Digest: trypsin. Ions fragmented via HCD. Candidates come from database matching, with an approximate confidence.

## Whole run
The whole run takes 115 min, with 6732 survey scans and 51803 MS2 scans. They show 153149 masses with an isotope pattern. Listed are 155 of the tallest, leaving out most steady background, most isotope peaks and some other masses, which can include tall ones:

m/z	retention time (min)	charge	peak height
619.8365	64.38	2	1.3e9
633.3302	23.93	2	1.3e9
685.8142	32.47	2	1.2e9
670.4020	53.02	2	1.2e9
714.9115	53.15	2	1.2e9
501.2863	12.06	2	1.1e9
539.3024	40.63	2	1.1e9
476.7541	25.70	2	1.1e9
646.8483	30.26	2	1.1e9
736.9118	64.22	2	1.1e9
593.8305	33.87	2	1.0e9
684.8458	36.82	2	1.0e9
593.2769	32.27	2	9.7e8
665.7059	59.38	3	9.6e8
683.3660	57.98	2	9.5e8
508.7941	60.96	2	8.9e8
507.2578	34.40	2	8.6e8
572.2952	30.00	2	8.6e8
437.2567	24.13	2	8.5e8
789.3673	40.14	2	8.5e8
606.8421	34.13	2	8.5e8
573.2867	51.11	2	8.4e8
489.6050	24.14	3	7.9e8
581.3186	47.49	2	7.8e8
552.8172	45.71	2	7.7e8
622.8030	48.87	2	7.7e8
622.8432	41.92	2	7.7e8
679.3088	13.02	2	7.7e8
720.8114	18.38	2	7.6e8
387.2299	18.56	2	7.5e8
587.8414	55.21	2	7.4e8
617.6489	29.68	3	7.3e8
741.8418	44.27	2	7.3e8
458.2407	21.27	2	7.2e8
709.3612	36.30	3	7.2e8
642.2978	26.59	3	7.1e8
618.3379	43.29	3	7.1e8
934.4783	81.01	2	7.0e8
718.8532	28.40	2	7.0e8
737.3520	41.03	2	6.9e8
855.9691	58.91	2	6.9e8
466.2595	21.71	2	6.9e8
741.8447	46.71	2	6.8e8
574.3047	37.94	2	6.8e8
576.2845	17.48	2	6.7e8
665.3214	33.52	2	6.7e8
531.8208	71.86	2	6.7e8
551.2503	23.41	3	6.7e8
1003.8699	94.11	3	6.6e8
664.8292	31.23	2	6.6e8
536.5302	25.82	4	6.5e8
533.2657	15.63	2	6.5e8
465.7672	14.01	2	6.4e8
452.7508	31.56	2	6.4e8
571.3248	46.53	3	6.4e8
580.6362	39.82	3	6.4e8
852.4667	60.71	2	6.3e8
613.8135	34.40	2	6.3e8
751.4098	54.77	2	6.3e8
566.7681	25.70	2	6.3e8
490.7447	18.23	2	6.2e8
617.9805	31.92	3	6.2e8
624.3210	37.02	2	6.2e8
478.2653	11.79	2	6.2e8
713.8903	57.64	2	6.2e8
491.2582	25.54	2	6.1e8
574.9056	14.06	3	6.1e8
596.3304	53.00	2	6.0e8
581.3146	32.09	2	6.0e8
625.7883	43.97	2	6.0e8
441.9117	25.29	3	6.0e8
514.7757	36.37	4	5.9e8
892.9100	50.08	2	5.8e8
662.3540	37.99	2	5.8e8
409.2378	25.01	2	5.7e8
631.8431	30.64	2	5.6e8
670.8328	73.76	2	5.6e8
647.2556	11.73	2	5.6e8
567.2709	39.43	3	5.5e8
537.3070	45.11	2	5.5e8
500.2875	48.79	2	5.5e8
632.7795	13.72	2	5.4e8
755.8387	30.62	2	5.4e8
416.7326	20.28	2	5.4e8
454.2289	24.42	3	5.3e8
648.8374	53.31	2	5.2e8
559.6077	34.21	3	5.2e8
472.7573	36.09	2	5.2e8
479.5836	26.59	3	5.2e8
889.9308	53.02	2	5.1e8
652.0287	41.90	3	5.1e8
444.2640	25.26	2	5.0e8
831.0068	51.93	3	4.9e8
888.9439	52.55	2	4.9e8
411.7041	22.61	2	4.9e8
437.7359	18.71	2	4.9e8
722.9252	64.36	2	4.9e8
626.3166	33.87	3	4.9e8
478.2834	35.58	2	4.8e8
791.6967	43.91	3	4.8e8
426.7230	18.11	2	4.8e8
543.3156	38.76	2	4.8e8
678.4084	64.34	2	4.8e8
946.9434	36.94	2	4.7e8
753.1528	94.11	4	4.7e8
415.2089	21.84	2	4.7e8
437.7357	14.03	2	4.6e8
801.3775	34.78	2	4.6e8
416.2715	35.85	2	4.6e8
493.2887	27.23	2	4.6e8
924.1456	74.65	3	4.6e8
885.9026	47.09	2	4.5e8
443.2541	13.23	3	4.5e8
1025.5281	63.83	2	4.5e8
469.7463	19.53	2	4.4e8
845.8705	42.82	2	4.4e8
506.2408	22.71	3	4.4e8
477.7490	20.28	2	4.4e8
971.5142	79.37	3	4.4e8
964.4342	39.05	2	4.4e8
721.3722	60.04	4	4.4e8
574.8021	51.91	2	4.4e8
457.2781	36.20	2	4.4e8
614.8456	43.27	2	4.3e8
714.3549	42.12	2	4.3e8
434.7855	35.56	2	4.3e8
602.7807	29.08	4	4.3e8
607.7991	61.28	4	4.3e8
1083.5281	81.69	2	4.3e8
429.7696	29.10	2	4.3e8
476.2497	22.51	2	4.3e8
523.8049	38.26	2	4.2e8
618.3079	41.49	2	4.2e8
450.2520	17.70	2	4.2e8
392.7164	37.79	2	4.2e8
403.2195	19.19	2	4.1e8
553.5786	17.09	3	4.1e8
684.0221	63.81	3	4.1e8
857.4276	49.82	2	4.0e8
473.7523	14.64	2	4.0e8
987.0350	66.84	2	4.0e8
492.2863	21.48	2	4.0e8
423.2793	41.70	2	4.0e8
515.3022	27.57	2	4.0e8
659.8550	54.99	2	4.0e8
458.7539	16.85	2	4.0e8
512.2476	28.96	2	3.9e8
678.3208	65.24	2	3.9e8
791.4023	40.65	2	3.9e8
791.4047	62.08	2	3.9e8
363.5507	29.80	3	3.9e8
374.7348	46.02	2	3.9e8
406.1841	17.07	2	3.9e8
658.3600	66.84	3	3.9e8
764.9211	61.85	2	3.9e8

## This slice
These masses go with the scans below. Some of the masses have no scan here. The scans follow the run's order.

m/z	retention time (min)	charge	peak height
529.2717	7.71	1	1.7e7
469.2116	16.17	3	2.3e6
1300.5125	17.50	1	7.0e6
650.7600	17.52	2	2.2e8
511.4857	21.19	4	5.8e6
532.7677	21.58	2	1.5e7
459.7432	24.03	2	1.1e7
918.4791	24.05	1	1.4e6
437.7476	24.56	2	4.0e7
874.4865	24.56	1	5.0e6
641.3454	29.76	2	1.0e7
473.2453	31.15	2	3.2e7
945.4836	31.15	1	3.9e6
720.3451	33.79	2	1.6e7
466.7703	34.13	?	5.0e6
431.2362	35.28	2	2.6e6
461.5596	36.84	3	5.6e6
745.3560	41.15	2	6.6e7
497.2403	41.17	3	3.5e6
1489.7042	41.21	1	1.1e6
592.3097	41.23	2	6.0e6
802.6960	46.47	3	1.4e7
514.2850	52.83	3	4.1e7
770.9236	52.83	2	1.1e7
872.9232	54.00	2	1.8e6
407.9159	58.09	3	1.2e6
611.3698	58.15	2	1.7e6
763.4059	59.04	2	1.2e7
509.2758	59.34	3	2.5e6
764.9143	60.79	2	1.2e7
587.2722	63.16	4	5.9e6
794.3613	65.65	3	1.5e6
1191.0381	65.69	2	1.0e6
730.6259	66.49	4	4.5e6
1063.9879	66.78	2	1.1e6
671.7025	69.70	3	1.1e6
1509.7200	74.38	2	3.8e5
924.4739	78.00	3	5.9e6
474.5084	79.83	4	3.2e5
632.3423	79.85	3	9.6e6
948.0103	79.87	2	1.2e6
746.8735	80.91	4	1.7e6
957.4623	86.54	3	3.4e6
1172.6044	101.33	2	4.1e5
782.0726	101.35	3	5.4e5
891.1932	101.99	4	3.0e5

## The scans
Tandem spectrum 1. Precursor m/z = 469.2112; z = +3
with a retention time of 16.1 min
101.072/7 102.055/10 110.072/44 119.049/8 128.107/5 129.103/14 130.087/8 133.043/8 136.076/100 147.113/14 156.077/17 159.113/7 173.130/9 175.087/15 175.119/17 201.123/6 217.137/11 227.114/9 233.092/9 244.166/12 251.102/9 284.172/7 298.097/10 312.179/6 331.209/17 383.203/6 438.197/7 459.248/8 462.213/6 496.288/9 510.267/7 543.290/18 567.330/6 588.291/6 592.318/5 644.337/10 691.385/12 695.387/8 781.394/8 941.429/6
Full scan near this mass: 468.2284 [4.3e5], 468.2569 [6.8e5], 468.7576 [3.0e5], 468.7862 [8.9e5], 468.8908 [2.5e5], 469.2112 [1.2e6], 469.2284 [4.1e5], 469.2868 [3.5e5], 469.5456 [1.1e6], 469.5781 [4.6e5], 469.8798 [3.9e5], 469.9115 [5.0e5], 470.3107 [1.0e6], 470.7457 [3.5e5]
Leading candidate: YDSVC(+57.02)HTPDGVR
Confidence: secure, 98%
Close rivals: none
Fragment assignments: imm(H) (110.072), imm(C(cam)) (133.043), imm(Y) (136.076), y1+ (175.119), a2+ (251.102), int C(+57.02)H (298.097), y3+ (331.209), y8-H2O++ (462.213), y5+ (543.290), y6+ (644.337), y7+ (781.394), y8+ (941.429)

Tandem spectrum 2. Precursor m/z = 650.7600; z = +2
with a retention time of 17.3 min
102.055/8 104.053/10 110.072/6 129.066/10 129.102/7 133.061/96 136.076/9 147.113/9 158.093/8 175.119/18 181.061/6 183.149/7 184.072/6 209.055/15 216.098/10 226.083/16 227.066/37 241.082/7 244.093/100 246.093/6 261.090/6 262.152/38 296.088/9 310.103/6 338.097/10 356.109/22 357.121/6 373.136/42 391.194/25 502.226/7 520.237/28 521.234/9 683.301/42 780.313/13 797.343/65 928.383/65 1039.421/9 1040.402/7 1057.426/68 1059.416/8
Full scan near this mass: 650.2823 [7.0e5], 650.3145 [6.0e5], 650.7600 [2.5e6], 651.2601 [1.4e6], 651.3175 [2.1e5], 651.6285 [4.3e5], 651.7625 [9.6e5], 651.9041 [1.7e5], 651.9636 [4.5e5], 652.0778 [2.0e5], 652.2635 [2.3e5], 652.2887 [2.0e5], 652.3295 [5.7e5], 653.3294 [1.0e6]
Leading candidate: DQEMNYEESR
Confidence: secure, 99%
Close rivals: none
Fragment assignments: imm(E) (102.055), imm(M) (104.053), imm(Y) (136.076), y1-NH3+ (158.093), y1+ (175.119), a2+ (216.098), b2-H2O+ (226.083), b2-NH3+ (227.066), b2+ (244.093), int MN (246.093), int EM (261.090), y2+ (262.152), b3-NH3+ (356.109), b3+ (373.136), y3+ (391.194), y4-H2O+ (502.226), y4+ (520.237), y5+ (683.301), y6-NH3+ (780.313), y6+ (797.343), y7+ (928.383), y8-H2O+ (1039.421), y8-NH3+ (1040.402), y8+ (1057.426)

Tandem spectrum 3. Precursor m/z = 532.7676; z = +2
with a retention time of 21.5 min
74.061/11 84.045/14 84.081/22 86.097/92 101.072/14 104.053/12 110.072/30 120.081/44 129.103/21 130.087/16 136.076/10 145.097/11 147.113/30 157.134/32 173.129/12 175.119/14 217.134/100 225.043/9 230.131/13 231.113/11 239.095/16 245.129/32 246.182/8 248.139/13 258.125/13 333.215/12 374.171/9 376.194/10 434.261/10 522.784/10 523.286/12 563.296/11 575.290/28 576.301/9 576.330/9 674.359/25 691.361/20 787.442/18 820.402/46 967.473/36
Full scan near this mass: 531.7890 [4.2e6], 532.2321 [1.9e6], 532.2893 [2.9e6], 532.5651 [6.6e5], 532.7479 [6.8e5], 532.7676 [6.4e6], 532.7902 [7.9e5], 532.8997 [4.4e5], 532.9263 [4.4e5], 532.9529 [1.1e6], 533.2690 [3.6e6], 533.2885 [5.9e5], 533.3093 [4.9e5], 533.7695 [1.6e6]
Leading candidate: PFEDAATSVK
Confidence: secure, 99%
Close rivals: none
Fragment assignments: imm(T) (74.061), imm(E-H2O) (84.045), imm(K-NH3) (84.081), imm(F) (120.081), y1-H2O+ (129.103), y1-NH3+ (130.087), y1+ (147.113), a2+ (217.134), b2+ (245.129), y2+ (246.182), y3+ (333.215), b3+ (374.171), y4+ (434.261), y6+ (576.330), y7+ (691.361), y8+ (820.402), y9+ (967.473)

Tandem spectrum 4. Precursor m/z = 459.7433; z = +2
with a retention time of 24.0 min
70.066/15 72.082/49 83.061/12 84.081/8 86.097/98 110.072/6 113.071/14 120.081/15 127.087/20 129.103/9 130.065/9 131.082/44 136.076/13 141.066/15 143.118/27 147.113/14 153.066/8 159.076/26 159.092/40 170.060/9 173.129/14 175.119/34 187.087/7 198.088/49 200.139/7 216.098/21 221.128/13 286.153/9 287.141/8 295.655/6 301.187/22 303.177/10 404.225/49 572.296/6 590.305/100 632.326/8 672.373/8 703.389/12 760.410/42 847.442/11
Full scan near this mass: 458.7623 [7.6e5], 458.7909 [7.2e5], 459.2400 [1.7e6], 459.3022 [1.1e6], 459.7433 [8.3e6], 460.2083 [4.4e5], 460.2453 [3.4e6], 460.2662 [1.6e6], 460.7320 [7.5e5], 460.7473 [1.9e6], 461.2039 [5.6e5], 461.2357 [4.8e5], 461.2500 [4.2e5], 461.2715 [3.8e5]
Leading candidate: ASGLWTQR
Confidence: secure, 99%
Close rivals: none
Fragment assignments: imm(L/I) (86.097), a2+ (131.082), b2-H2O+ (141.066), b2+ (159.076), imm(W) (159.092), y1+ (175.119), b3-H2O+ (198.088), b3+ (216.098), y2-NH3+ (286.153), y4-NH3++ (287.141), y4++ (295.655), y2+ (303.177), y3+ (404.225), y4-H2O+ (572.296), y4+ (590.305), y5+ (703.389), y6+ (760.410), y7+ (847.442)

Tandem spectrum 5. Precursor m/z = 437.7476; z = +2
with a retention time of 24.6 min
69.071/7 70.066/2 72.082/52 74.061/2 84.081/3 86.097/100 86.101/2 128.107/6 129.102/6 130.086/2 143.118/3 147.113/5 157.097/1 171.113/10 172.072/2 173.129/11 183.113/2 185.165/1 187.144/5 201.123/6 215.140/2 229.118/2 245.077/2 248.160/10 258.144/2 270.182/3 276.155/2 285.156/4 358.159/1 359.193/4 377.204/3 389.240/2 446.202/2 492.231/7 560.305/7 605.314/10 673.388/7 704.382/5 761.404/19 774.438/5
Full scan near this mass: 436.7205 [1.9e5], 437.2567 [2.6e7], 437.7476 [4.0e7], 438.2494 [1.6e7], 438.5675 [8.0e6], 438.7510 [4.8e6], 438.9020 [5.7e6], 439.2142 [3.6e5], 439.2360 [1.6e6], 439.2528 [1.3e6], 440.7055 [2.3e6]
Leading candidate: IGVLDETK
Confidence: secure, 99%
Close rivals: none
Fragment assignments: imm(V) (72.082), imm(T) (74.061), imm(K-NH3) (84.081), imm(L/I) (86.097), y1-H2O+ (129.102), y1-NH3+ (130.086), a2+ (143.118), y1+ (147.113), int GV (157.097), b2+ (171.113), int LD (229.118), int DE (245.077), y2+ (248.160), b3+ (270.182), int LDE (358.159), y3-H2O+ (359.193), y3+ (377.204), y4+ (492.231), y5+ (605.314), y6+ (704.382), y7+ (761.404)
Likely also present: VTIGNLEK/2 at m/z 437.26, with b2+ (201.123), y2+ (276.155), y3+ (389.240), y5+ (560.305), y6+ (673.388), y7+ (774.438)

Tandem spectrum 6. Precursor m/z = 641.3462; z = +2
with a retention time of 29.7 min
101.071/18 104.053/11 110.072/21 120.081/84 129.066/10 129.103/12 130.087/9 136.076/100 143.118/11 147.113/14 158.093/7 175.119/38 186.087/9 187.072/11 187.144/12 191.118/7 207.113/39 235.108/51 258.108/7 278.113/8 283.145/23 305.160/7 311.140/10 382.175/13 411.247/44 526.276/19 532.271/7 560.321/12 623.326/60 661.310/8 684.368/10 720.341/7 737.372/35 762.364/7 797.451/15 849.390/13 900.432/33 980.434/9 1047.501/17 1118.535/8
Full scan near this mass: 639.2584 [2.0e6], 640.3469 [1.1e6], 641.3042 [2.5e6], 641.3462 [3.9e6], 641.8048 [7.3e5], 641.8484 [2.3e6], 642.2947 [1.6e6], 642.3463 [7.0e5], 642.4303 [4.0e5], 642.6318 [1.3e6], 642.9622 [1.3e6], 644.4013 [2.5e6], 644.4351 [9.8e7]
Leading candidate: GAGEAVIHDVSVK
Confidence: favoured, 75%
Close rivals: none
Fragment assignments: a2+ (101.071), imm(H) (110.072), b2+ (129.066), y1-H2O+ (129.103), y1-NH3+ (130.087), y1+ (147.113), a3+ (158.093), b3+ (186.087), y6+ (684.368), y7+ (797.451)

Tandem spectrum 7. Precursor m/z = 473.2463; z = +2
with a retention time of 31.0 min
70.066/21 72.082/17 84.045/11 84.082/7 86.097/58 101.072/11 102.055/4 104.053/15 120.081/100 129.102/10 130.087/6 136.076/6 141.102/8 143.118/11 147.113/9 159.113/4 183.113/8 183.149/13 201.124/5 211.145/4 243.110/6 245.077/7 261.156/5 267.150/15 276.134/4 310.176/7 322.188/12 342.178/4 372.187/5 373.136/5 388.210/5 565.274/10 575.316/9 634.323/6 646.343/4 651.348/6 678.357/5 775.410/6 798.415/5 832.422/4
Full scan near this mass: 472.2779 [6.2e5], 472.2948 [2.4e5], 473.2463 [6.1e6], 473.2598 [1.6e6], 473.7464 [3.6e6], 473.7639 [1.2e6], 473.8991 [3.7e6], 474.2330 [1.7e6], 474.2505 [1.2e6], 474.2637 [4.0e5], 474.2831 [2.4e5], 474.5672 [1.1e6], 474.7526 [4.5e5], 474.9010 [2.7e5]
Leading candidate: FFQNVYK
Confidence: secure, 98%
Close rivals: none
Fragment assignments: imm(V) (72.082), imm(Q-NH3) (84.045), imm(K-NH3) (84.082), imm(Q) (101.072), imm(F) (120.081), y1-H2O+ (129.102), y1-NH3+ (130.087), imm(Y) (136.076), y1+ (147.113), a2+ (267.150), y2+ (310.176), int QNV (342.178), y5-NH3+ (634.323), y5+ (651.348), y6+ (798.415)

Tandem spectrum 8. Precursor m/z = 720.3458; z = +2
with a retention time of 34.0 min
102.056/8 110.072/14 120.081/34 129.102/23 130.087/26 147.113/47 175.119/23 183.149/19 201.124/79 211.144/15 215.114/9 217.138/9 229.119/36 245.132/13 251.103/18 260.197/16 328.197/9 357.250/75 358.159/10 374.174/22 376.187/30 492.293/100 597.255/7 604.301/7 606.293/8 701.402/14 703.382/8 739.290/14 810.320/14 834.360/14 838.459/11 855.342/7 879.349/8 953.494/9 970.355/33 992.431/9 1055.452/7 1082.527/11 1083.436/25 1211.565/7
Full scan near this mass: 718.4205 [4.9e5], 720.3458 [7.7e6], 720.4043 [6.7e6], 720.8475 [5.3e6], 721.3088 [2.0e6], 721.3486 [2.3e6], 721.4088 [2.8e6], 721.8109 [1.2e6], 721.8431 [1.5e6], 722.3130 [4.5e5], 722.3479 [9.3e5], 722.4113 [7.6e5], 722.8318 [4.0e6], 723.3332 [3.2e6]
Leading candidate: DLEEDHAC(+57.02)IPLK
Confidence: uncertain, 50%
Close rivals: DLEEDHAC(+57.02)IPIK, uncertain, 50%
The sequence fits with Ile and with Leu.
Fragment assignments for the first candidate: imm(E) (102.056), imm(H) (110.072), y1-H2O+ (129.102), y1-NH3+ (130.087), y1+ (147.113), int IP-CO (183.149), a2+ (201.124), int IP (211.144), b2+ (229.119), y2+ (260.197), y3+ (357.250), b3+ (358.159), y10++ (606.293), y6+ (701.402), b6+ (739.290), b7+ (810.320), y7+ (838.459), y8+ (953.494), b8+ (970.355), a9+ (1055.452), y9+ (1082.527), b9+ (1083.436), y10+ (1211.565)

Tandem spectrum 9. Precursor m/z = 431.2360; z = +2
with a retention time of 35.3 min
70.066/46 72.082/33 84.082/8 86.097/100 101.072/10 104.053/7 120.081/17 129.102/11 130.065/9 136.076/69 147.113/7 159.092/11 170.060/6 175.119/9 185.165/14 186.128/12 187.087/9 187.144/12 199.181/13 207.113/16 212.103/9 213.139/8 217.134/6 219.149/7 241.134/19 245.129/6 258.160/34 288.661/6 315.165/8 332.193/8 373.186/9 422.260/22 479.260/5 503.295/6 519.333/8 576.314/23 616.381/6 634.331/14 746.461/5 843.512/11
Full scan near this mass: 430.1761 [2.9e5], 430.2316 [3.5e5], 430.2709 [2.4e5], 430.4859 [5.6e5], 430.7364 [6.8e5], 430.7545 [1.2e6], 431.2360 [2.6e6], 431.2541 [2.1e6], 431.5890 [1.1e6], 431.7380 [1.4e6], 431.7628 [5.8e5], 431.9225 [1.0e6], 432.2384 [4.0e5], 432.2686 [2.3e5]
Leading candidate: WVPFQGK
Confidence: secure, 99%
Close rivals: none
Fragment assignments: imm(P) (70.066), imm(V) (72.082), imm(K-NH3) (84.082), imm(Q) (101.072), imm(F) (120.081), y1-H2O+ (129.102), y1+ (147.113), imm(W) (159.092), a2+ (258.160), y5++ (288.661), y3-NH3+ (315.165), y3+ (332.193), int PFQ (373.186), y4+ (479.260), y5+ (576.314)

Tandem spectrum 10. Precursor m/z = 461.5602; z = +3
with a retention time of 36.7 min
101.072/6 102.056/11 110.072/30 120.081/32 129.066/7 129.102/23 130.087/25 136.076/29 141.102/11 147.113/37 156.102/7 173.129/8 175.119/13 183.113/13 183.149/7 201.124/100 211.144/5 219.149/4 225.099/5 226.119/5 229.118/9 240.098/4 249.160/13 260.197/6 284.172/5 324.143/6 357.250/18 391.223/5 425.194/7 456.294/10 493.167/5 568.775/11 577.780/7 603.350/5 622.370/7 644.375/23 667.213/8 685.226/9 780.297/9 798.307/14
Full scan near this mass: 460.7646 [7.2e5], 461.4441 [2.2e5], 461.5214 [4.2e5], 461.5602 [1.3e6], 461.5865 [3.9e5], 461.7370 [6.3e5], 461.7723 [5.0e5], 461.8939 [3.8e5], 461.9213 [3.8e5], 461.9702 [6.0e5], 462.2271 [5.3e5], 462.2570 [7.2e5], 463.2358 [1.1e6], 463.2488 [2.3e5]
Leading candidate: DLEEDHACIPLK
Confidence: favoured, 70%
Close rivals: DLEEDHACIPIK, outside chance, 25%
The sequence fits with Ile and with Leu.
Fragment assignments for the first candidate: imm(E) (102.056), imm(H) (110.072), y1-H2O+ (129.102), y1-NH3+ (130.087), y1+ (147.113), int IP-CO (183.149), a2+ (201.124), int IP (211.144), b2+ (229.118), y2+ (260.197), y3+ (357.250), y7++ (391.223), int HACI (425.194), y10-H2O++ (568.775), y10++ (577.780), y6+ (644.375)

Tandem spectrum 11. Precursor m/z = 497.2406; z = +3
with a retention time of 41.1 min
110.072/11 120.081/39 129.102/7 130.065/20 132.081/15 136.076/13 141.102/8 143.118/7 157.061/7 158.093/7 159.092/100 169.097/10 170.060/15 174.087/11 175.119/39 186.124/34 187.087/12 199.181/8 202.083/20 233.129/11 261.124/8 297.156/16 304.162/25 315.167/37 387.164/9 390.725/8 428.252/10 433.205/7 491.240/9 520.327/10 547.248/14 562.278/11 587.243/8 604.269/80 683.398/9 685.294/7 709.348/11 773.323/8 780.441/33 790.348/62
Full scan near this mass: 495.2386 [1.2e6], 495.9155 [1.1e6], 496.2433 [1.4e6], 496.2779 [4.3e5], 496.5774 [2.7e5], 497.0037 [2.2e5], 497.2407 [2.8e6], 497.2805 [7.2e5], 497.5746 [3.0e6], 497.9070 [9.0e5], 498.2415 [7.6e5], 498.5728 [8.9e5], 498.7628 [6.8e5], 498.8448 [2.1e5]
Leading candidate: NSLINSAWGNEER
Confidence: secure, 99%
Close rivals: none
Fragment assignments: y1-NH3+ (158.093), imm(W) (159.092), a2+ (174.087), y1+ (175.119), b2+ (202.083), b3-H2O+ (297.156), y2+ (304.162), b3+ (315.167), y6-NH3++ (387.164), b4+ (428.252), y3+ (433.205), p-H2O+++ (491.240), y4+ (547.248), y5-NH3+ (587.243), y5+ (604.269), y6-NH3+ (773.323), y6+ (790.348)

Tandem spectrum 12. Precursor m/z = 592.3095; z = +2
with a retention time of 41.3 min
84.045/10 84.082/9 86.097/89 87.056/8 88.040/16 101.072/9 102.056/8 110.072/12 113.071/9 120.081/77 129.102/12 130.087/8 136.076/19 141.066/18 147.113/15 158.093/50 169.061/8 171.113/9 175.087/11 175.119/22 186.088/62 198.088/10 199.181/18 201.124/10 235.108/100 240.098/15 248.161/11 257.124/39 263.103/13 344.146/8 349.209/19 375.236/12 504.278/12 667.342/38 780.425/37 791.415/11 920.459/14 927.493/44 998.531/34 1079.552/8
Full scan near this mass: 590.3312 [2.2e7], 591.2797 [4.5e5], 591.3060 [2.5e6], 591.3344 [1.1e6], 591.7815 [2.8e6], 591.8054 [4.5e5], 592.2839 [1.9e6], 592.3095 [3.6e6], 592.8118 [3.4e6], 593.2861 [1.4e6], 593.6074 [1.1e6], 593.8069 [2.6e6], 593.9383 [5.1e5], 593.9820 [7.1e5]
Leading candidate: NAAFLYETVR
Confidence: secure, 99%
Close rivals: none
Fragment assignments: imm(E-H2O) (84.045), imm(L/I) (86.097), a1+ (87.056), imm(E) (102.056), imm(F) (120.081), imm(Y) (136.076), a2+ (158.093), b2-NH3+ (169.061), y1+ (175.119), b2+ (186.088), int TV (201.124), b3-NH3+ (240.098), b3+ (257.124), y3+ (375.236), y4+ (504.278), y5+ (667.342), y6+ (780.425), y7+ (927.493), y8+ (998.531)

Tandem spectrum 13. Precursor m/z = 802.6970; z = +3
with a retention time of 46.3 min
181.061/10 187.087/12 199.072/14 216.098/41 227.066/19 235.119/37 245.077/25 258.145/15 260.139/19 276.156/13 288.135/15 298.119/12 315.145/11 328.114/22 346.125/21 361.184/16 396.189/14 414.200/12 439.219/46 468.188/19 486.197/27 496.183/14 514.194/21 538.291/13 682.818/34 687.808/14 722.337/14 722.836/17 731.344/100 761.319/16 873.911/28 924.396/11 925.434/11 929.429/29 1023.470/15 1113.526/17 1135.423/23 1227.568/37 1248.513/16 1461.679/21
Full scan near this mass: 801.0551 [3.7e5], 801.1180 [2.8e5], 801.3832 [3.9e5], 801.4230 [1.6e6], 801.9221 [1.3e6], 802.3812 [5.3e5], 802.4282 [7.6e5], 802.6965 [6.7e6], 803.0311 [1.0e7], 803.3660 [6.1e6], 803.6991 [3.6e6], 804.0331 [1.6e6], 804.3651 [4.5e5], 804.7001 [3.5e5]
Leading candidate: EDTWQGLDPHNSTMQQVYEK
Confidence: secure, 99%
Close rivals: none
Fragment assignments: b2-H2O+ (227.066), int PH (235.119), b2+ (245.077), y2-H2O+ (258.145), int TW-CO (260.139), y2+ (276.156), int TW (288.135), int WQ (315.145), b3-H2O+ (328.114), b3+ (346.125), int QGLD (414.200), y3+ (439.219), b4-H2O+ (514.194), y4+ (538.291), y11++ (682.818), y12-H2O++ (722.337), y12-NH3++ (722.836), y12++ (731.344), y15++ (873.911), y16-NH3++ (929.429), y9+ (1113.526), y10+ (1227.568), y12+ (1461.679)

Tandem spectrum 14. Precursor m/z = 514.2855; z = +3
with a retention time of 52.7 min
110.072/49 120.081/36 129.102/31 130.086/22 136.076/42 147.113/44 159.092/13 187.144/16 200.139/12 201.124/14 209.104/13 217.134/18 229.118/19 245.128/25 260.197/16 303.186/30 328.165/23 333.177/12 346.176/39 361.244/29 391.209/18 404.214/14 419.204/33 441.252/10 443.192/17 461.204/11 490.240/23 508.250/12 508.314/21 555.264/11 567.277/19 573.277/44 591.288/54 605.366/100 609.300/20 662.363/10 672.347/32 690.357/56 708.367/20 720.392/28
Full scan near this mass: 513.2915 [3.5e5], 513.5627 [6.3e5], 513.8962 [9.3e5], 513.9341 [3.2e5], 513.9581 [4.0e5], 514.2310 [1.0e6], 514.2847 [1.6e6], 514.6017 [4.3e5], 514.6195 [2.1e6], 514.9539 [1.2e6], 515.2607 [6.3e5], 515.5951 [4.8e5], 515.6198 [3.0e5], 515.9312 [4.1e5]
Leading candidate: EGIHATVIDPFTIK
Confidence: secure, 99%
Close rivals: none
Fragment assignments: imm(H) (110.072), imm(F) (120.081), y1-H2O+ (129.102), y1-NH3+ (130.086), y1+ (147.113), int TV (201.124), int HA (209.104), int PF-CO (217.134), int ID (229.118), int PF (245.128), y2+ (260.197), y5++ (303.186), int PFT-H2O (328.165), int PFT (346.176), y3+ (361.244), b4-H2O+ (419.204), int DPFT (461.204), b5-H2O+ (490.240), b5+ (508.250), y4+ (508.314), b6-H2O+ (591.288), y5+ (605.366), b6+ (609.300), b7-H2O+ (690.357), b7+ (708.367), y6+ (720.392)

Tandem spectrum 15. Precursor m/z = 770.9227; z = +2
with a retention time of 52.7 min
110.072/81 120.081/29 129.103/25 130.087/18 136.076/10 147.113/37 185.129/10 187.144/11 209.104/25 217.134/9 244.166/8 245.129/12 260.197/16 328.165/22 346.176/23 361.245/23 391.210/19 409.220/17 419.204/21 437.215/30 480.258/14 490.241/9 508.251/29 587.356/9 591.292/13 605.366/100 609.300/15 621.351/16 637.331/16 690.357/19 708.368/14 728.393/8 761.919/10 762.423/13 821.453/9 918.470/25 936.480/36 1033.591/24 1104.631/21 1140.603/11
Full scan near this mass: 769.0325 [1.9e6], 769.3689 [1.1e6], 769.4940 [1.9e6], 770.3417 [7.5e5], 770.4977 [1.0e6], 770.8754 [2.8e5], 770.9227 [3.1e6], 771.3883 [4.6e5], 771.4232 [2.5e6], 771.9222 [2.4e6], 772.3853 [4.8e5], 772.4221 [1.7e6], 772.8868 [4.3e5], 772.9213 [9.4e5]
The same neutral mass as scan 14, at another charge and at about the same time. The peaks in common include scan 14's b5+, b6+, b7+, y1+, y2+, y3+ and y5+.
Leading candidate: EGIHATVIDPFTIK
Confidence: secure, 99%
Close rivals: none
Fragment assignments: imm(H) (110.072), imm(F) (120.081), y1-H2O+ (129.103), y1-NH3+ (130.087), y1+ (147.113), int HA (209.104), int PF-CO (217.134), int PF (245.129), y2+ (260.197), int PFT-H2O (328.165), int PFT (346.176), y3+ (361.245), a4+ (409.220), b4-H2O+ (419.204), b4+ (437.215), a5+ (480.258), b5-H2O+ (490.241), b5+ (508.251), y5-H2O+ (587.356), b6-H2O+ (591.292), y5+ (605.366), b6+ (609.300), y11++ (621.351), b7-H2O+ (690.357), b7+ (708.368), p-H2O++ (761.919), p-H2O++ iso1 (762.423), b8+ (821.453), b9-H2O+ (918.470), b9+ (936.480), y9+ (1033.591), y10+ (1104.631)

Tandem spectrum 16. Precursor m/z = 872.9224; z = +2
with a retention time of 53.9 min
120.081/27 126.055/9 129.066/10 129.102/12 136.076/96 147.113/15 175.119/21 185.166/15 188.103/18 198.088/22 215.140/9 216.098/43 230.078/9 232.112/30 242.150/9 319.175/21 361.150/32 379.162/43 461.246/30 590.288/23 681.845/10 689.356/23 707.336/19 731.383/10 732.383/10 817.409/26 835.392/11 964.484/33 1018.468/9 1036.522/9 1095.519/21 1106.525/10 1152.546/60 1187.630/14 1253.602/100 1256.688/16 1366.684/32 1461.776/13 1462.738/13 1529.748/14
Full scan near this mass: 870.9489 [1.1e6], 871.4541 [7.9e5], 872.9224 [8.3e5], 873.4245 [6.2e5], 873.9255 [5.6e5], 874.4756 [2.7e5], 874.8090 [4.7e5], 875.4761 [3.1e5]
Leading candidate: NTYITGMFQVEGGTAR
Confidence: secure, 99%
Close rivals: none
Fragment assignments: imm(F) (120.081), imm(Y) (136.076), y1+ (175.119), a2+ (188.103), b2-H2O+ (198.088), int IT (215.140), b2+ (216.098), b3-H2O+ (361.150), b3+ (379.162), y5+ (461.246), y6+ (590.288), y7+ (689.356), y8+ (817.409), y9+ (964.484), y10+ (1095.519), y11+ (1152.546), y12+ (1253.602), y13+ (1366.684), y14+ (1529.748)

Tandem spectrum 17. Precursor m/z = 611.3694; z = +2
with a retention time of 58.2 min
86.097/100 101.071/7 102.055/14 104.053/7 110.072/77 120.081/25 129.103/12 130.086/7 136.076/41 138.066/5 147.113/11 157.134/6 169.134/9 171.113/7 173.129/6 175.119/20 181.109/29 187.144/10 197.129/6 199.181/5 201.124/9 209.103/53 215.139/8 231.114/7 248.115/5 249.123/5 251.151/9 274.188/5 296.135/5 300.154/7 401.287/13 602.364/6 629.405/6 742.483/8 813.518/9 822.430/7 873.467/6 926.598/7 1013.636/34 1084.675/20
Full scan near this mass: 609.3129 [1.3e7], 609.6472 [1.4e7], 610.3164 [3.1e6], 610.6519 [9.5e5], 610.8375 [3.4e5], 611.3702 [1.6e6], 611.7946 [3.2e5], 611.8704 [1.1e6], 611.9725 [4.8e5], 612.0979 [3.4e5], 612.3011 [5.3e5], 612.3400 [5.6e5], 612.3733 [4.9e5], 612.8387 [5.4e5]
Leading candidate: HASLALIDILR
Confidence: secure, 99%
Close rivals: none
Fragment assignments: imm(L/I) (86.097), imm(H) (110.072), int SL-CO (173.129), y1+ (175.119), a2+ (181.109), int SL (201.124), b2+ (209.103), b3+ (296.135), y3+ (401.287), p-H2O++ (602.364), y5+ (629.405), y6+ (742.483), y7+ (813.518), y8+ (926.598), y9+ (1013.636), y10+ (1084.675)

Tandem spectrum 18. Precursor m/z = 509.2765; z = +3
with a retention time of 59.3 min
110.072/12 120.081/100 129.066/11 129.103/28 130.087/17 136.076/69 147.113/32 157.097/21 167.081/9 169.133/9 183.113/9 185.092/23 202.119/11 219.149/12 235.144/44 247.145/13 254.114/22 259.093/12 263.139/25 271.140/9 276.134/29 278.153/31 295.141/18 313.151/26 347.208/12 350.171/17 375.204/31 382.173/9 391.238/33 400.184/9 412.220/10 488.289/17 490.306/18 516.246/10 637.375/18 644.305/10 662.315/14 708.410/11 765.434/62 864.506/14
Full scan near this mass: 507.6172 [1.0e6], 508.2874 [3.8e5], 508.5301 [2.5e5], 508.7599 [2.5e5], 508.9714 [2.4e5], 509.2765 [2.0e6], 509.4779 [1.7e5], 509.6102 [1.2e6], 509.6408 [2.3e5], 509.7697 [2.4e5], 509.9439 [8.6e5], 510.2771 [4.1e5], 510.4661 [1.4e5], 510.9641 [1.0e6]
Leading candidate: VYSPSQVGAFVLMK
Confidence: secure, 99%
Close rivals: none
Fragment assignments: imm(F) (120.081), int GA (129.066), y1-H2O+ (129.103), y1-NH3+ (130.087), imm(Y) (136.076), y1+ (147.113), int VG (157.097), int SP-H2O (167.081), int SP (185.092), int FV-CO (219.149), a2+ (235.144), int FV (247.145), b2+ (263.139), int GAF (276.134), y2+ (278.153), int PSQ-H2O (295.141), int PSQ (313.151), b3+ (350.171), int VGAF (375.204), y3+ (391.238), int SPSQ (400.184), int PSQV (412.220), y4+ (490.306), b5-H2O+ (516.246), y5+ (637.375), b6-H2O+ (644.305), b6+ (662.315), y6+ (708.410), y7+ (765.434), y8+ (864.506)

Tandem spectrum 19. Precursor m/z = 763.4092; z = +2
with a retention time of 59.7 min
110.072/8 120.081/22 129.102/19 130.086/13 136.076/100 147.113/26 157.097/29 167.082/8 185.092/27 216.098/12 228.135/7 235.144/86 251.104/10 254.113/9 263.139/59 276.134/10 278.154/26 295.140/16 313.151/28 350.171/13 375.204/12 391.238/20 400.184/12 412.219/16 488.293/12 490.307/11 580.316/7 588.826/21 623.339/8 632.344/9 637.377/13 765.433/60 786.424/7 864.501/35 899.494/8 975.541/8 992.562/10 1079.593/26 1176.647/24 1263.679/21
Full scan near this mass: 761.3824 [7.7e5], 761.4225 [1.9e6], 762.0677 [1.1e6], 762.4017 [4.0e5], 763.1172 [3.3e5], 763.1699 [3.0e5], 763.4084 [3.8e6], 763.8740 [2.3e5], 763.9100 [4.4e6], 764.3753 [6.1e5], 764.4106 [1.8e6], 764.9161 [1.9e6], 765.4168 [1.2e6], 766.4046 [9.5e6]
The same neutral mass as scan 18, at another charge and at about the same time. The peaks in common include scan 18's b3+, y1+, y2+, y3+, y4+, y5+, y7+ and y8+.
Leading candidate: VYSPSQVGAFVLMK
Confidence: secure, 99%
Close rivals: none
Fragment assignments: imm(F) (120.081), y1-H2O+ (129.102), y1-NH3+ (130.086), imm(Y) (136.076), y1+ (147.113), int VG (157.097), int SP-H2O (167.082), int SP (185.092), int SQ (216.098), int QV (228.135), a2+ (235.144), int YS (251.104), b2+ (263.139), int GAF (276.134), y2+ (278.154), int PSQ-H2O (295.140), int PSQ (313.151), b3+ (350.171), int VGAF (375.204), y3+ (391.238), int SPSQ (400.184), int PSQV (412.219), y4+ (490.307), y11-NH3++ (580.316), y11++ (588.826), y12-H2O++ (623.339), y12++ (632.344), y5+ (637.377), y7+ (765.433), y8+ (864.501), y9-NH3+ (975.541), y9+ (992.562), y10+ (1079.593), y11+ (1176.647), y12+ (1263.679)

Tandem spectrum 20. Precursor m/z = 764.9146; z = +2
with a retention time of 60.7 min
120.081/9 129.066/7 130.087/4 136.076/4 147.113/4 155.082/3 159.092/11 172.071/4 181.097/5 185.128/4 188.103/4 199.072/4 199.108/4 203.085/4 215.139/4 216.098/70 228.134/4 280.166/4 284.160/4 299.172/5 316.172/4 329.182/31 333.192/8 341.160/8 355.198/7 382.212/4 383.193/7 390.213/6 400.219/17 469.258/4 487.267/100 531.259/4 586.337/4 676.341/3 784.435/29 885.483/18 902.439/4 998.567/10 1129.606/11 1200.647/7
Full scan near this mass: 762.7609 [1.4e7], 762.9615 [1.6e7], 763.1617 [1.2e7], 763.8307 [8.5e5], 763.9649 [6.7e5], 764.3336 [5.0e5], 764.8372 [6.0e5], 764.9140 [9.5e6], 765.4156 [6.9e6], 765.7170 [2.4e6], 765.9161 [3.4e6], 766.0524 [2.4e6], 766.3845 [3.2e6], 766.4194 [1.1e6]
Leading candidate: TNLAMLTPTVPGWK
Confidence: secure, 99%
Close rivals: none
Fragment assignments: y1-NH3+ (130.087), y1+ (147.113), int PG (155.082), imm(W) (159.092), int TP-H2O (181.097), int LA (185.128), a2+ (188.103), b2-NH3+ (199.072), int TP (199.108), int AM (203.085), int LT (215.139), b2+ (216.098), int NL (228.134), int NLA (299.172), b3+ (329.182), y2+ (333.192), int PGW (341.160), int TVPG (355.198), b4-H2O+ (382.212), b4-NH3+ (383.193), y3+ (390.213), b4+ (400.219), y4-H2O+ (469.258), y4+ (487.267), b5+ (531.259), y5+ (586.337), y7+ (784.435), y8+ (885.483), y9+ (998.567), y10+ (1129.606), y11+ (1200.647)

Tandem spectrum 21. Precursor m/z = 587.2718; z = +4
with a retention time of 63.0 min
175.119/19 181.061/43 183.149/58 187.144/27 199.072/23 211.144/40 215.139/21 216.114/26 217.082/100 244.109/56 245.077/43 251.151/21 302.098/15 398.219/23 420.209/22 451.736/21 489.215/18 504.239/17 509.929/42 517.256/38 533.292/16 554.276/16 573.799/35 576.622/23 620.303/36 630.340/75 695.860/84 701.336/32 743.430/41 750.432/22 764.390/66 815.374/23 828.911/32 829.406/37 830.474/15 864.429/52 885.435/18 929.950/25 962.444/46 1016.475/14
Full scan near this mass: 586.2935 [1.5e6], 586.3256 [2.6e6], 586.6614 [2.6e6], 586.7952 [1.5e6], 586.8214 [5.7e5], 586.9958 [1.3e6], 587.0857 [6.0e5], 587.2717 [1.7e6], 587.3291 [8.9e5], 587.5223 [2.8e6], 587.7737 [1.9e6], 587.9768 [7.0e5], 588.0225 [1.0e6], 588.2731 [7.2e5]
Leading candidate: DEGWMAEHMLIMGVTRPC(+57.02)GR
Confidence: secure, 99%
Close rivals: none
Fragment assignments: y1+ (175.119), int GW-CO (216.114), a2+ (217.082), int GW (244.109), b2+ (245.077), b3+ (302.098), y8++ (451.736), y13+++ (509.929), y9++ (517.256), y10++ (573.799), y15+++ (576.622), y16+++ (620.303), y11++ (630.340), y12++ (695.860), y18+++ (701.336), y13++ (764.390), y14++ (828.911), y14++ iso1 (829.406), y15++ (864.429), y8-NH3+ (885.435), y16++ (929.950), y9-NH3+ (1016.475)
Likely also present: IHFPLAAYTPLISADK/3 at m/z 586.33, with b2+ (251.151), b3+ (398.219), y4+ (420.209), y5+ (533.292), y7+ (743.430), b7+ (750.432)

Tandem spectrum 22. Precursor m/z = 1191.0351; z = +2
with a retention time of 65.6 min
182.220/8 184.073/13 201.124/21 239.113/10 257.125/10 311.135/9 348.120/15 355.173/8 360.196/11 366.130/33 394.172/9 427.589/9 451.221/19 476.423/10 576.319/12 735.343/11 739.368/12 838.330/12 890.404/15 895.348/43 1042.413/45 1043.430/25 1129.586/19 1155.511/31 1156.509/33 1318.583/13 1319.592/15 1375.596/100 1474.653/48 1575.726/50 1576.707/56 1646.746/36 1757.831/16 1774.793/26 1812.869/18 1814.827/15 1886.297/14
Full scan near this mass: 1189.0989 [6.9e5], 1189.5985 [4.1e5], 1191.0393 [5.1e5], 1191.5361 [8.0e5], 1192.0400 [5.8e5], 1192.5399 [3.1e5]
Leading candidate: YSDIQQATVGYLFGGTC(+57.02)C(+57.02)GQR
Confidence: secure, 99%
Close rivals: none
Fragment assignments: int TV (201.124), int QQ (257.125), b3-H2O+ (348.120), y3+ (360.196), b3+ (366.130), b6+ (735.343), y7+ (838.330), b8-NH3+ (890.404), y8+ (895.348), y9+ (1042.413), y10+ (1155.511), y10+ iso1 (1156.509), y11+ (1318.583), y11+ iso1 (1319.592), y12+ (1375.596), y13+ (1474.653), y14+ (1575.726), y15+ (1646.746), y16+ (1774.793)

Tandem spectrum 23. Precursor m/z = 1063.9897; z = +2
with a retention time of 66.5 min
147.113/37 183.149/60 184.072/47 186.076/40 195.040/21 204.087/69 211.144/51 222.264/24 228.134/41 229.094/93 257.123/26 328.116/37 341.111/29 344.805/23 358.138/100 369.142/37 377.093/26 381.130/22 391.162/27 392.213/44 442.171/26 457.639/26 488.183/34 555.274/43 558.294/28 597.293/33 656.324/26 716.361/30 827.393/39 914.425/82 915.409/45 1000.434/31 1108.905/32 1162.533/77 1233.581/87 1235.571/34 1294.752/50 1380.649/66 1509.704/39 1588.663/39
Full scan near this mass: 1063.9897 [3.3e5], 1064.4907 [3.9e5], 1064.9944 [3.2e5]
Leading candidate: NNEFLEFATFSGNTYGTSK
Confidence: secure, 99%
Close rivals: none
Fragment assignments: y1+ (147.113), b2+ (229.094), b3-NH3+ (341.111), b3+ (358.138), int NEF (391.162), y4+ (392.213), b4-NH3+ (488.183), y5+ (555.274), y6+ (656.324), y8+ (827.393), y9+ (914.425), y11+ (1162.533), y12+ (1233.581), y13+ (1380.649), y14+ (1509.704)

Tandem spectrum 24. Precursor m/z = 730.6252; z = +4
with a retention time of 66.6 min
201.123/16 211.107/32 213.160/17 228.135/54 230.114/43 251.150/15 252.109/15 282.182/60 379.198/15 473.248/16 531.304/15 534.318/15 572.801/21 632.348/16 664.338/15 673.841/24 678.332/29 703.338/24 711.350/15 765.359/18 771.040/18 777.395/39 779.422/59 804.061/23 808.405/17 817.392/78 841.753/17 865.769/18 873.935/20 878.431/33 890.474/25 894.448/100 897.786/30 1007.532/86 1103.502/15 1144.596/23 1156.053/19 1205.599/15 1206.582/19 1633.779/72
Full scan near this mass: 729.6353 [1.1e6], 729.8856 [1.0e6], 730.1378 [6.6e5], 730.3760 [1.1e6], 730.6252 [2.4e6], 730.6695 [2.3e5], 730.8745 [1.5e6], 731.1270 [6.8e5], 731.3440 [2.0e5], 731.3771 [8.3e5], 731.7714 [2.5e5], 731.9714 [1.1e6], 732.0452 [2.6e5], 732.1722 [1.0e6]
Leading candidate: LNPAIVAQNNHLPDYNHLDFTWGLR as its M+1 isotope
Confidence: secure, 98%
Close rivals: none
Fragment assignments: b2-NH3+ (211.107), int IV (213.160), b2+ (228.135), int HL (251.150), int NH (252.109), int PAI (282.182), b4-NH3+ (379.198), y4+ (531.304), y9++ (572.801), y5+ (632.348), y11++ (711.350), y19+++ (771.040), y6+ (779.422), y20+++ (804.061), y13++ (817.392), y21+++ (841.753), y14++ (873.935), y7+ (894.448), y23+++ (897.786), y8+ (1007.532), y9+ (1144.596), y19++ (1156.053), y20++ (1205.599), y13+ (1633.779)

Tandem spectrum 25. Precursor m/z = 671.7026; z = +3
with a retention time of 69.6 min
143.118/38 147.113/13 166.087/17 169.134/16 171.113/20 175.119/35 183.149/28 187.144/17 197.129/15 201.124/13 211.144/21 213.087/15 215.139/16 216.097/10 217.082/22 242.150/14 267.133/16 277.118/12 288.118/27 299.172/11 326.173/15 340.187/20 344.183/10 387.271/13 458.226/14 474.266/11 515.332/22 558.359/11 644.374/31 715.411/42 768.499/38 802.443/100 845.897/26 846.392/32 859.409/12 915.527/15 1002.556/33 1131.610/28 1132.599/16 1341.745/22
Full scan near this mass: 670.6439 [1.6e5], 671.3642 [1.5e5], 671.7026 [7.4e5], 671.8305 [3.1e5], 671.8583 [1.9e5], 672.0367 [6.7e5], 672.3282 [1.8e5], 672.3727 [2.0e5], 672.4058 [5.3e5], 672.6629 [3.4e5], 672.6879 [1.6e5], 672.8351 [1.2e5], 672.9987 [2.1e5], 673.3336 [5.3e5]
Leading candidate: GISEAITPLESLSAEQLVR
Confidence: secure, 99%
Close rivals: none
Fragment assignments: a2+ (143.118), b2+ (171.113), y1+ (175.119), int PL-CO (183.149), int IT-CO (187.144), int IT-H2O (197.129), int IS (201.124), int PL (211.144), int IT (215.139), int SE (217.082), int QL (242.150), int SEA (288.118), int PLE (340.187), y3+ (387.271), b5+ (458.226), y4+ (515.332), y5+ (644.374), y6+ (715.411), y7+ (802.443), y8+ (915.527), y9+ (1002.556), y10+ (1131.610), y12+ (1341.745)

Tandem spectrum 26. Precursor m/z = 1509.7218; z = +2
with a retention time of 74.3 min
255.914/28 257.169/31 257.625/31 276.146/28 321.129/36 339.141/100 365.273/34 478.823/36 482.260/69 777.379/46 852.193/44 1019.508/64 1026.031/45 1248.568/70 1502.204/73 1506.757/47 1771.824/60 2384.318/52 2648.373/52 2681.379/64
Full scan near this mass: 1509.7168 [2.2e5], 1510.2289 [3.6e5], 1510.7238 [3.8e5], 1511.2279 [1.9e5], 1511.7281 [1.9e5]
Leading candidate: NSHPIEVEIDNPNELDEIYDSITYAK
Confidence: uncertain, 60%
Close rivals: none
Fragment assignments: b3-H2O+ (321.129), b3+ (339.141), y4+ (482.260), b7+ (777.379), b9+ (1019.508), b11+ (1248.568)

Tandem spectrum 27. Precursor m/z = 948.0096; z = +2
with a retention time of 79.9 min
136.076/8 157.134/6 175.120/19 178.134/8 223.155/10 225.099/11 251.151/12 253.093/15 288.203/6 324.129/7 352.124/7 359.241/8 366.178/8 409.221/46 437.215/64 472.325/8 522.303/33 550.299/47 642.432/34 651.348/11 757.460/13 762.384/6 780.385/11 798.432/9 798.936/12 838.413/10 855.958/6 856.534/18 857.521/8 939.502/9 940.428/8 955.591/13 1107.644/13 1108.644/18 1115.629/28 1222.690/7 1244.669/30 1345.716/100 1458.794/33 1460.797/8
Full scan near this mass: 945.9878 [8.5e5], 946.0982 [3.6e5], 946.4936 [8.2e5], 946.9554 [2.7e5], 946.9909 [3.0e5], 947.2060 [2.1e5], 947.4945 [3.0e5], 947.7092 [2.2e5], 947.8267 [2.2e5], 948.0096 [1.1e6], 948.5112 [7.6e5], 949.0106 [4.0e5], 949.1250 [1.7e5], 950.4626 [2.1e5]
Leading candidate: LADHITEC(+57.02)VVDAVLAIR
Confidence: secure, 99%
Close rivals: none
Fragment assignments: a2+ (157.134), y1+ (175.120), int HI-CO (223.155), int DH-CO (225.099), int HI (251.151), int DH (253.093), y2+ (288.203), int ADH (324.129), y3+ (359.241), int DHI (366.178), a4+ (409.221), b4+ (437.215), y4+ (472.325), a5+ (522.303), b5+ (550.299), y6+ (642.432), b6+ (651.348), y7+ (757.460), b7-H2O+ (762.384), b7+ (780.385), y14++ (798.432), y14++ iso1 (798.936), y15++ (855.958), y8+ (856.534), p-NH3++ (939.502), b8+ (940.428), y9+ (955.591), y10+ (1115.629), y11+ (1244.669), y12+ (1345.716), y13+ (1458.794)

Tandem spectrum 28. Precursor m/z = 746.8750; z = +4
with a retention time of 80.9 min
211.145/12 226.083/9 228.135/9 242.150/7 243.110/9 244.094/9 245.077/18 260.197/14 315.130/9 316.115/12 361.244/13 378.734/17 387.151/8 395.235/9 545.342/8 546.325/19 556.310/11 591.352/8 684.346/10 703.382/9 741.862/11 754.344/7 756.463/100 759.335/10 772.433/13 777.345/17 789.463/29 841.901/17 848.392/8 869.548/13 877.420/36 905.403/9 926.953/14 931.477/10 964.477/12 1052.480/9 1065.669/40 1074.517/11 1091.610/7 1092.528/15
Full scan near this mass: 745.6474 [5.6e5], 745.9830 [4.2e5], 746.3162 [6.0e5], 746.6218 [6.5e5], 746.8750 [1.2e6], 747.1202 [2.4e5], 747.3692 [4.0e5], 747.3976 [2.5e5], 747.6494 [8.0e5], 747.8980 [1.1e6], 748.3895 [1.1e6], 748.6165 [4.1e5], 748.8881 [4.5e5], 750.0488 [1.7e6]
Leading candidate: TVINQFLDEAVAAEDFKQEEDMVTLK as its M+1 isotope
Confidence: secure, 99%
Close rivals: none
Fragment assignments: int AVA (242.150), y2+ (260.197), int DEA (316.115), y3+ (361.244), int QEE (387.151), b5+ (556.310), y5+ (591.352), y11++ (684.346), b6+ (703.382), y12++ (741.862), y14++ (841.901), y15++ (877.420), y16++ (926.953), y8+ (964.477), y9-H2O+ (1074.517), y9+ (1092.528)

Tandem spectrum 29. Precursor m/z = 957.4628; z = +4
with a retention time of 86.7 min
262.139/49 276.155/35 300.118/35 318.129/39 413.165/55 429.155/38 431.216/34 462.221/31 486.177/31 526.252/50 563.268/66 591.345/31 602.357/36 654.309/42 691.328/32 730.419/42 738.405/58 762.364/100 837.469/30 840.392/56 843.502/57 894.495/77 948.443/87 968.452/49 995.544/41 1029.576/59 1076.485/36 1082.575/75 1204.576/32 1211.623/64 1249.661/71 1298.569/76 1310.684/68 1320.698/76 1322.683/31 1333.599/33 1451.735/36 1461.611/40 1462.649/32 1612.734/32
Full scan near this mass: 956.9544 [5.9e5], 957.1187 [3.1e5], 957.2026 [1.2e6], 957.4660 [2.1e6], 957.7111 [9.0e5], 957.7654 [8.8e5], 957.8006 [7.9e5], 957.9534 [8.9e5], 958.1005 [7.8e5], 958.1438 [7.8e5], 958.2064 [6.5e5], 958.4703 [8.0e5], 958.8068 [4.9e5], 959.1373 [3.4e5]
Leading candidate: ILEFAEVHQNAC(+57.02)AEYGPC(+57.02)GNLMAGYWLQNLIDK as its M+2 isotope
Confidence: probable, 85%
Close rivals: none
Fragment assignments: y2+ (262.139), int PC(+57.02)GN (429.155), y5+ (602.357), y6+ (730.419), y7+ (843.502), y16++ (948.443), y8+ (1029.576), y10+ (1249.661), y11+ (1320.698), y12+ (1451.735), b14+ (1612.734)

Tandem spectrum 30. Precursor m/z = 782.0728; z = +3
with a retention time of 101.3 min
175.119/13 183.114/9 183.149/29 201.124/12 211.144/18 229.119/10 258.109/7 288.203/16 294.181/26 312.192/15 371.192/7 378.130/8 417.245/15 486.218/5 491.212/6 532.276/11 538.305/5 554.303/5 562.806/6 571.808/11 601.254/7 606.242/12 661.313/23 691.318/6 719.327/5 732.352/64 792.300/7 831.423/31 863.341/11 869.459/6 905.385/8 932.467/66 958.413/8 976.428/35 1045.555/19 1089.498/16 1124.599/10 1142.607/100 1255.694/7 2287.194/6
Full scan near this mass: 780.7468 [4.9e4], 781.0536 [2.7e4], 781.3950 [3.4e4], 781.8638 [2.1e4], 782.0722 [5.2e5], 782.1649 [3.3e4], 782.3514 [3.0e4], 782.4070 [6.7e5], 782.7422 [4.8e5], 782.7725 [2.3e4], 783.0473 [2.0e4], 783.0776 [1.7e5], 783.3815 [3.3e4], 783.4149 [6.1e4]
Leading candidate: IDFDDLGEALLPLTVAEDELR
Confidence: secure, 99%
Close rivals: none
Fragment assignments: y1+ (175.119), int LP-CO (183.149), a2+ (201.124), int LP (211.144), b2+ (229.119), int GEA (258.109), y2+ (288.203), int PLT-H2O (294.181), int PLT (312.192), int LGEA (371.192), int DFD (378.130), y3+ (417.245), b4+ (491.212), y4+ (532.276), y10-H2O++ (562.806), y10++ (571.808), b5+ (606.242), y5+ (661.313), b6+ (719.327), y6+ (732.352), y7+ (831.423), b8+ (905.385), y8+ (932.467), b9-H2O+ (958.413), b9+ (976.428), y9+ (1045.555), y10-H2O+ (1124.599), y10+ (1142.607), y11+ (1255.694)

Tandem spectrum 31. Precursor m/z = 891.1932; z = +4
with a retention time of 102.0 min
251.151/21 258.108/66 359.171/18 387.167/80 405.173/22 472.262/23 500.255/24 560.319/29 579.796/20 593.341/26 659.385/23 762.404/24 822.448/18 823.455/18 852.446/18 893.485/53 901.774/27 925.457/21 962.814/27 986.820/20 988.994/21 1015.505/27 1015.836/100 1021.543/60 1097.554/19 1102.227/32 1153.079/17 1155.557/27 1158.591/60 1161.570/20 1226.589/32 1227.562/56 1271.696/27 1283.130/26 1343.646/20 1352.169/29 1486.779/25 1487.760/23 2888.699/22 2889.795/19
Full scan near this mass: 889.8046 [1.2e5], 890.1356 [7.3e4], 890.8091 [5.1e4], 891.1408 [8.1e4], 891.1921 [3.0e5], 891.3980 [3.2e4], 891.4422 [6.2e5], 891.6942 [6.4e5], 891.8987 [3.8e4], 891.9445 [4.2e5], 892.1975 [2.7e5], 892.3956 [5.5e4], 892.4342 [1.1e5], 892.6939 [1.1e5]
Leading candidate: EQFISAIAHLMQTDDEFVSQIHQAYVSALNR
Confidence: secure, 99%
Close rivals: none
Fragment assignments: int HL (251.151), b2+ (258.108), b3-H2O+ (387.167), b3+ (405.173), b4-H2O+ (500.255), y5+ (560.319), y10++ (579.796), y6+ (659.385), y7+ (822.448), y7+ iso1 (823.455), y8+ (893.485), y25+++ (962.814), y17++ (988.994), y27+++ (1015.505), y9+ (1021.543), y29+++ (1102.227), y10+ (1158.591), y21++ (1226.589), y11+ (1271.696), y22++ (1283.130), y13+ (1486.779)

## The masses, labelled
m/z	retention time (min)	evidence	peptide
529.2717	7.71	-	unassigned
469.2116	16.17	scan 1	YDSVC(+57.02)HTPDGVR
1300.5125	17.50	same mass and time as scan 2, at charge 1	DQEMNYEESR
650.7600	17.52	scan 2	DQEMNYEESR
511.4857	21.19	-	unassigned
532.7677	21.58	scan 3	PFEDAATSVK
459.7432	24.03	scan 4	ASGLWTQR
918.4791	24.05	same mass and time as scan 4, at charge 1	ASGLWTQR
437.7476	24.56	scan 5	IGVLDETK
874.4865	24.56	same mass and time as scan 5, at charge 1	IGVLDETK
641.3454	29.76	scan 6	GAGEAVIHDVSVK (uncertain)
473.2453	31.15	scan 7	FFQNVYK
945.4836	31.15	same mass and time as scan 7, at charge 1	FFQNVYK
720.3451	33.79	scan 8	DLEEDHAC(+57.02)IPLK (I or L uncertain)
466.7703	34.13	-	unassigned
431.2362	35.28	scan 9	WVPFQGK
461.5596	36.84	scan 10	DLEEDHACIPLK (I or L uncertain)
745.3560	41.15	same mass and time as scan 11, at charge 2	NSLINSAWGNEER
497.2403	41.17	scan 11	NSLINSAWGNEER
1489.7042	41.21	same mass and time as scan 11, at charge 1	NSLINSAWGNEER
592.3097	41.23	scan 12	NAAFLYETVR
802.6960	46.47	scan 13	EDTWQGLDPHNSTMQQVYEK
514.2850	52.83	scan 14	EGIHATVIDPFTIK
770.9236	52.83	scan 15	EGIHATVIDPFTIK
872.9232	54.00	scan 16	NTYITGMFQVEGGTAR
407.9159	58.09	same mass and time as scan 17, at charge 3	HASLALIDILR
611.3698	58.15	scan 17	HASLALIDILR
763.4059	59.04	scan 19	VYSPSQVGAFVLMK
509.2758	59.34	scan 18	VYSPSQVGAFVLMK
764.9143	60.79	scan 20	TNLAMLTPTVPGWK
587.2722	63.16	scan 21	DEGWMAEHMLIMGVTRPC(+57.02)GR
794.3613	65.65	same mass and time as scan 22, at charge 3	YSDIQQATVGYLFGGTC(+57.02)C(+57.02)GQR
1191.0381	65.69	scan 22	YSDIQQATVGYLFGGTC(+57.02)C(+57.02)GQR
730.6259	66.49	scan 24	LNPAIVAQNNHLPDYNHLDFTWGLR as its M+1 isotope
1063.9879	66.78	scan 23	NNEFLEFATFSGNTYGTSK
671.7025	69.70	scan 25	GISEAITPLESLSAEQLVR
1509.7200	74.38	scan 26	NSHPIEVEIDNPNELDEIYDSITYAK (uncertain)
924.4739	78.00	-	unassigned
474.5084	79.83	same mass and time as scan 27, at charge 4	LADHITEC(+57.02)VVDAVLAIR
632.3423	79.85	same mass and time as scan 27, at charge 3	LADHITEC(+57.02)VVDAVLAIR
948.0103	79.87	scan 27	LADHITEC(+57.02)VVDAVLAIR
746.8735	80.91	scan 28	TVINQFLDEAVAAEDFKQEEDMVTLK as its M+1 isotope
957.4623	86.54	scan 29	ILEFAEVHQNAC(+57.02)AEYGPC(+57.02)GNLMAGYWLQNLIDK as its M+2 isotope
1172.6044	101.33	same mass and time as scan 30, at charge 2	IDFDDLGEALLPLTVAEDELR
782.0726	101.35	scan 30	IDFDDLGEALLPLTVAEDELR
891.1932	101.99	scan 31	EQFISAIAHLMQTDDEFVSQIHQAYVSALNR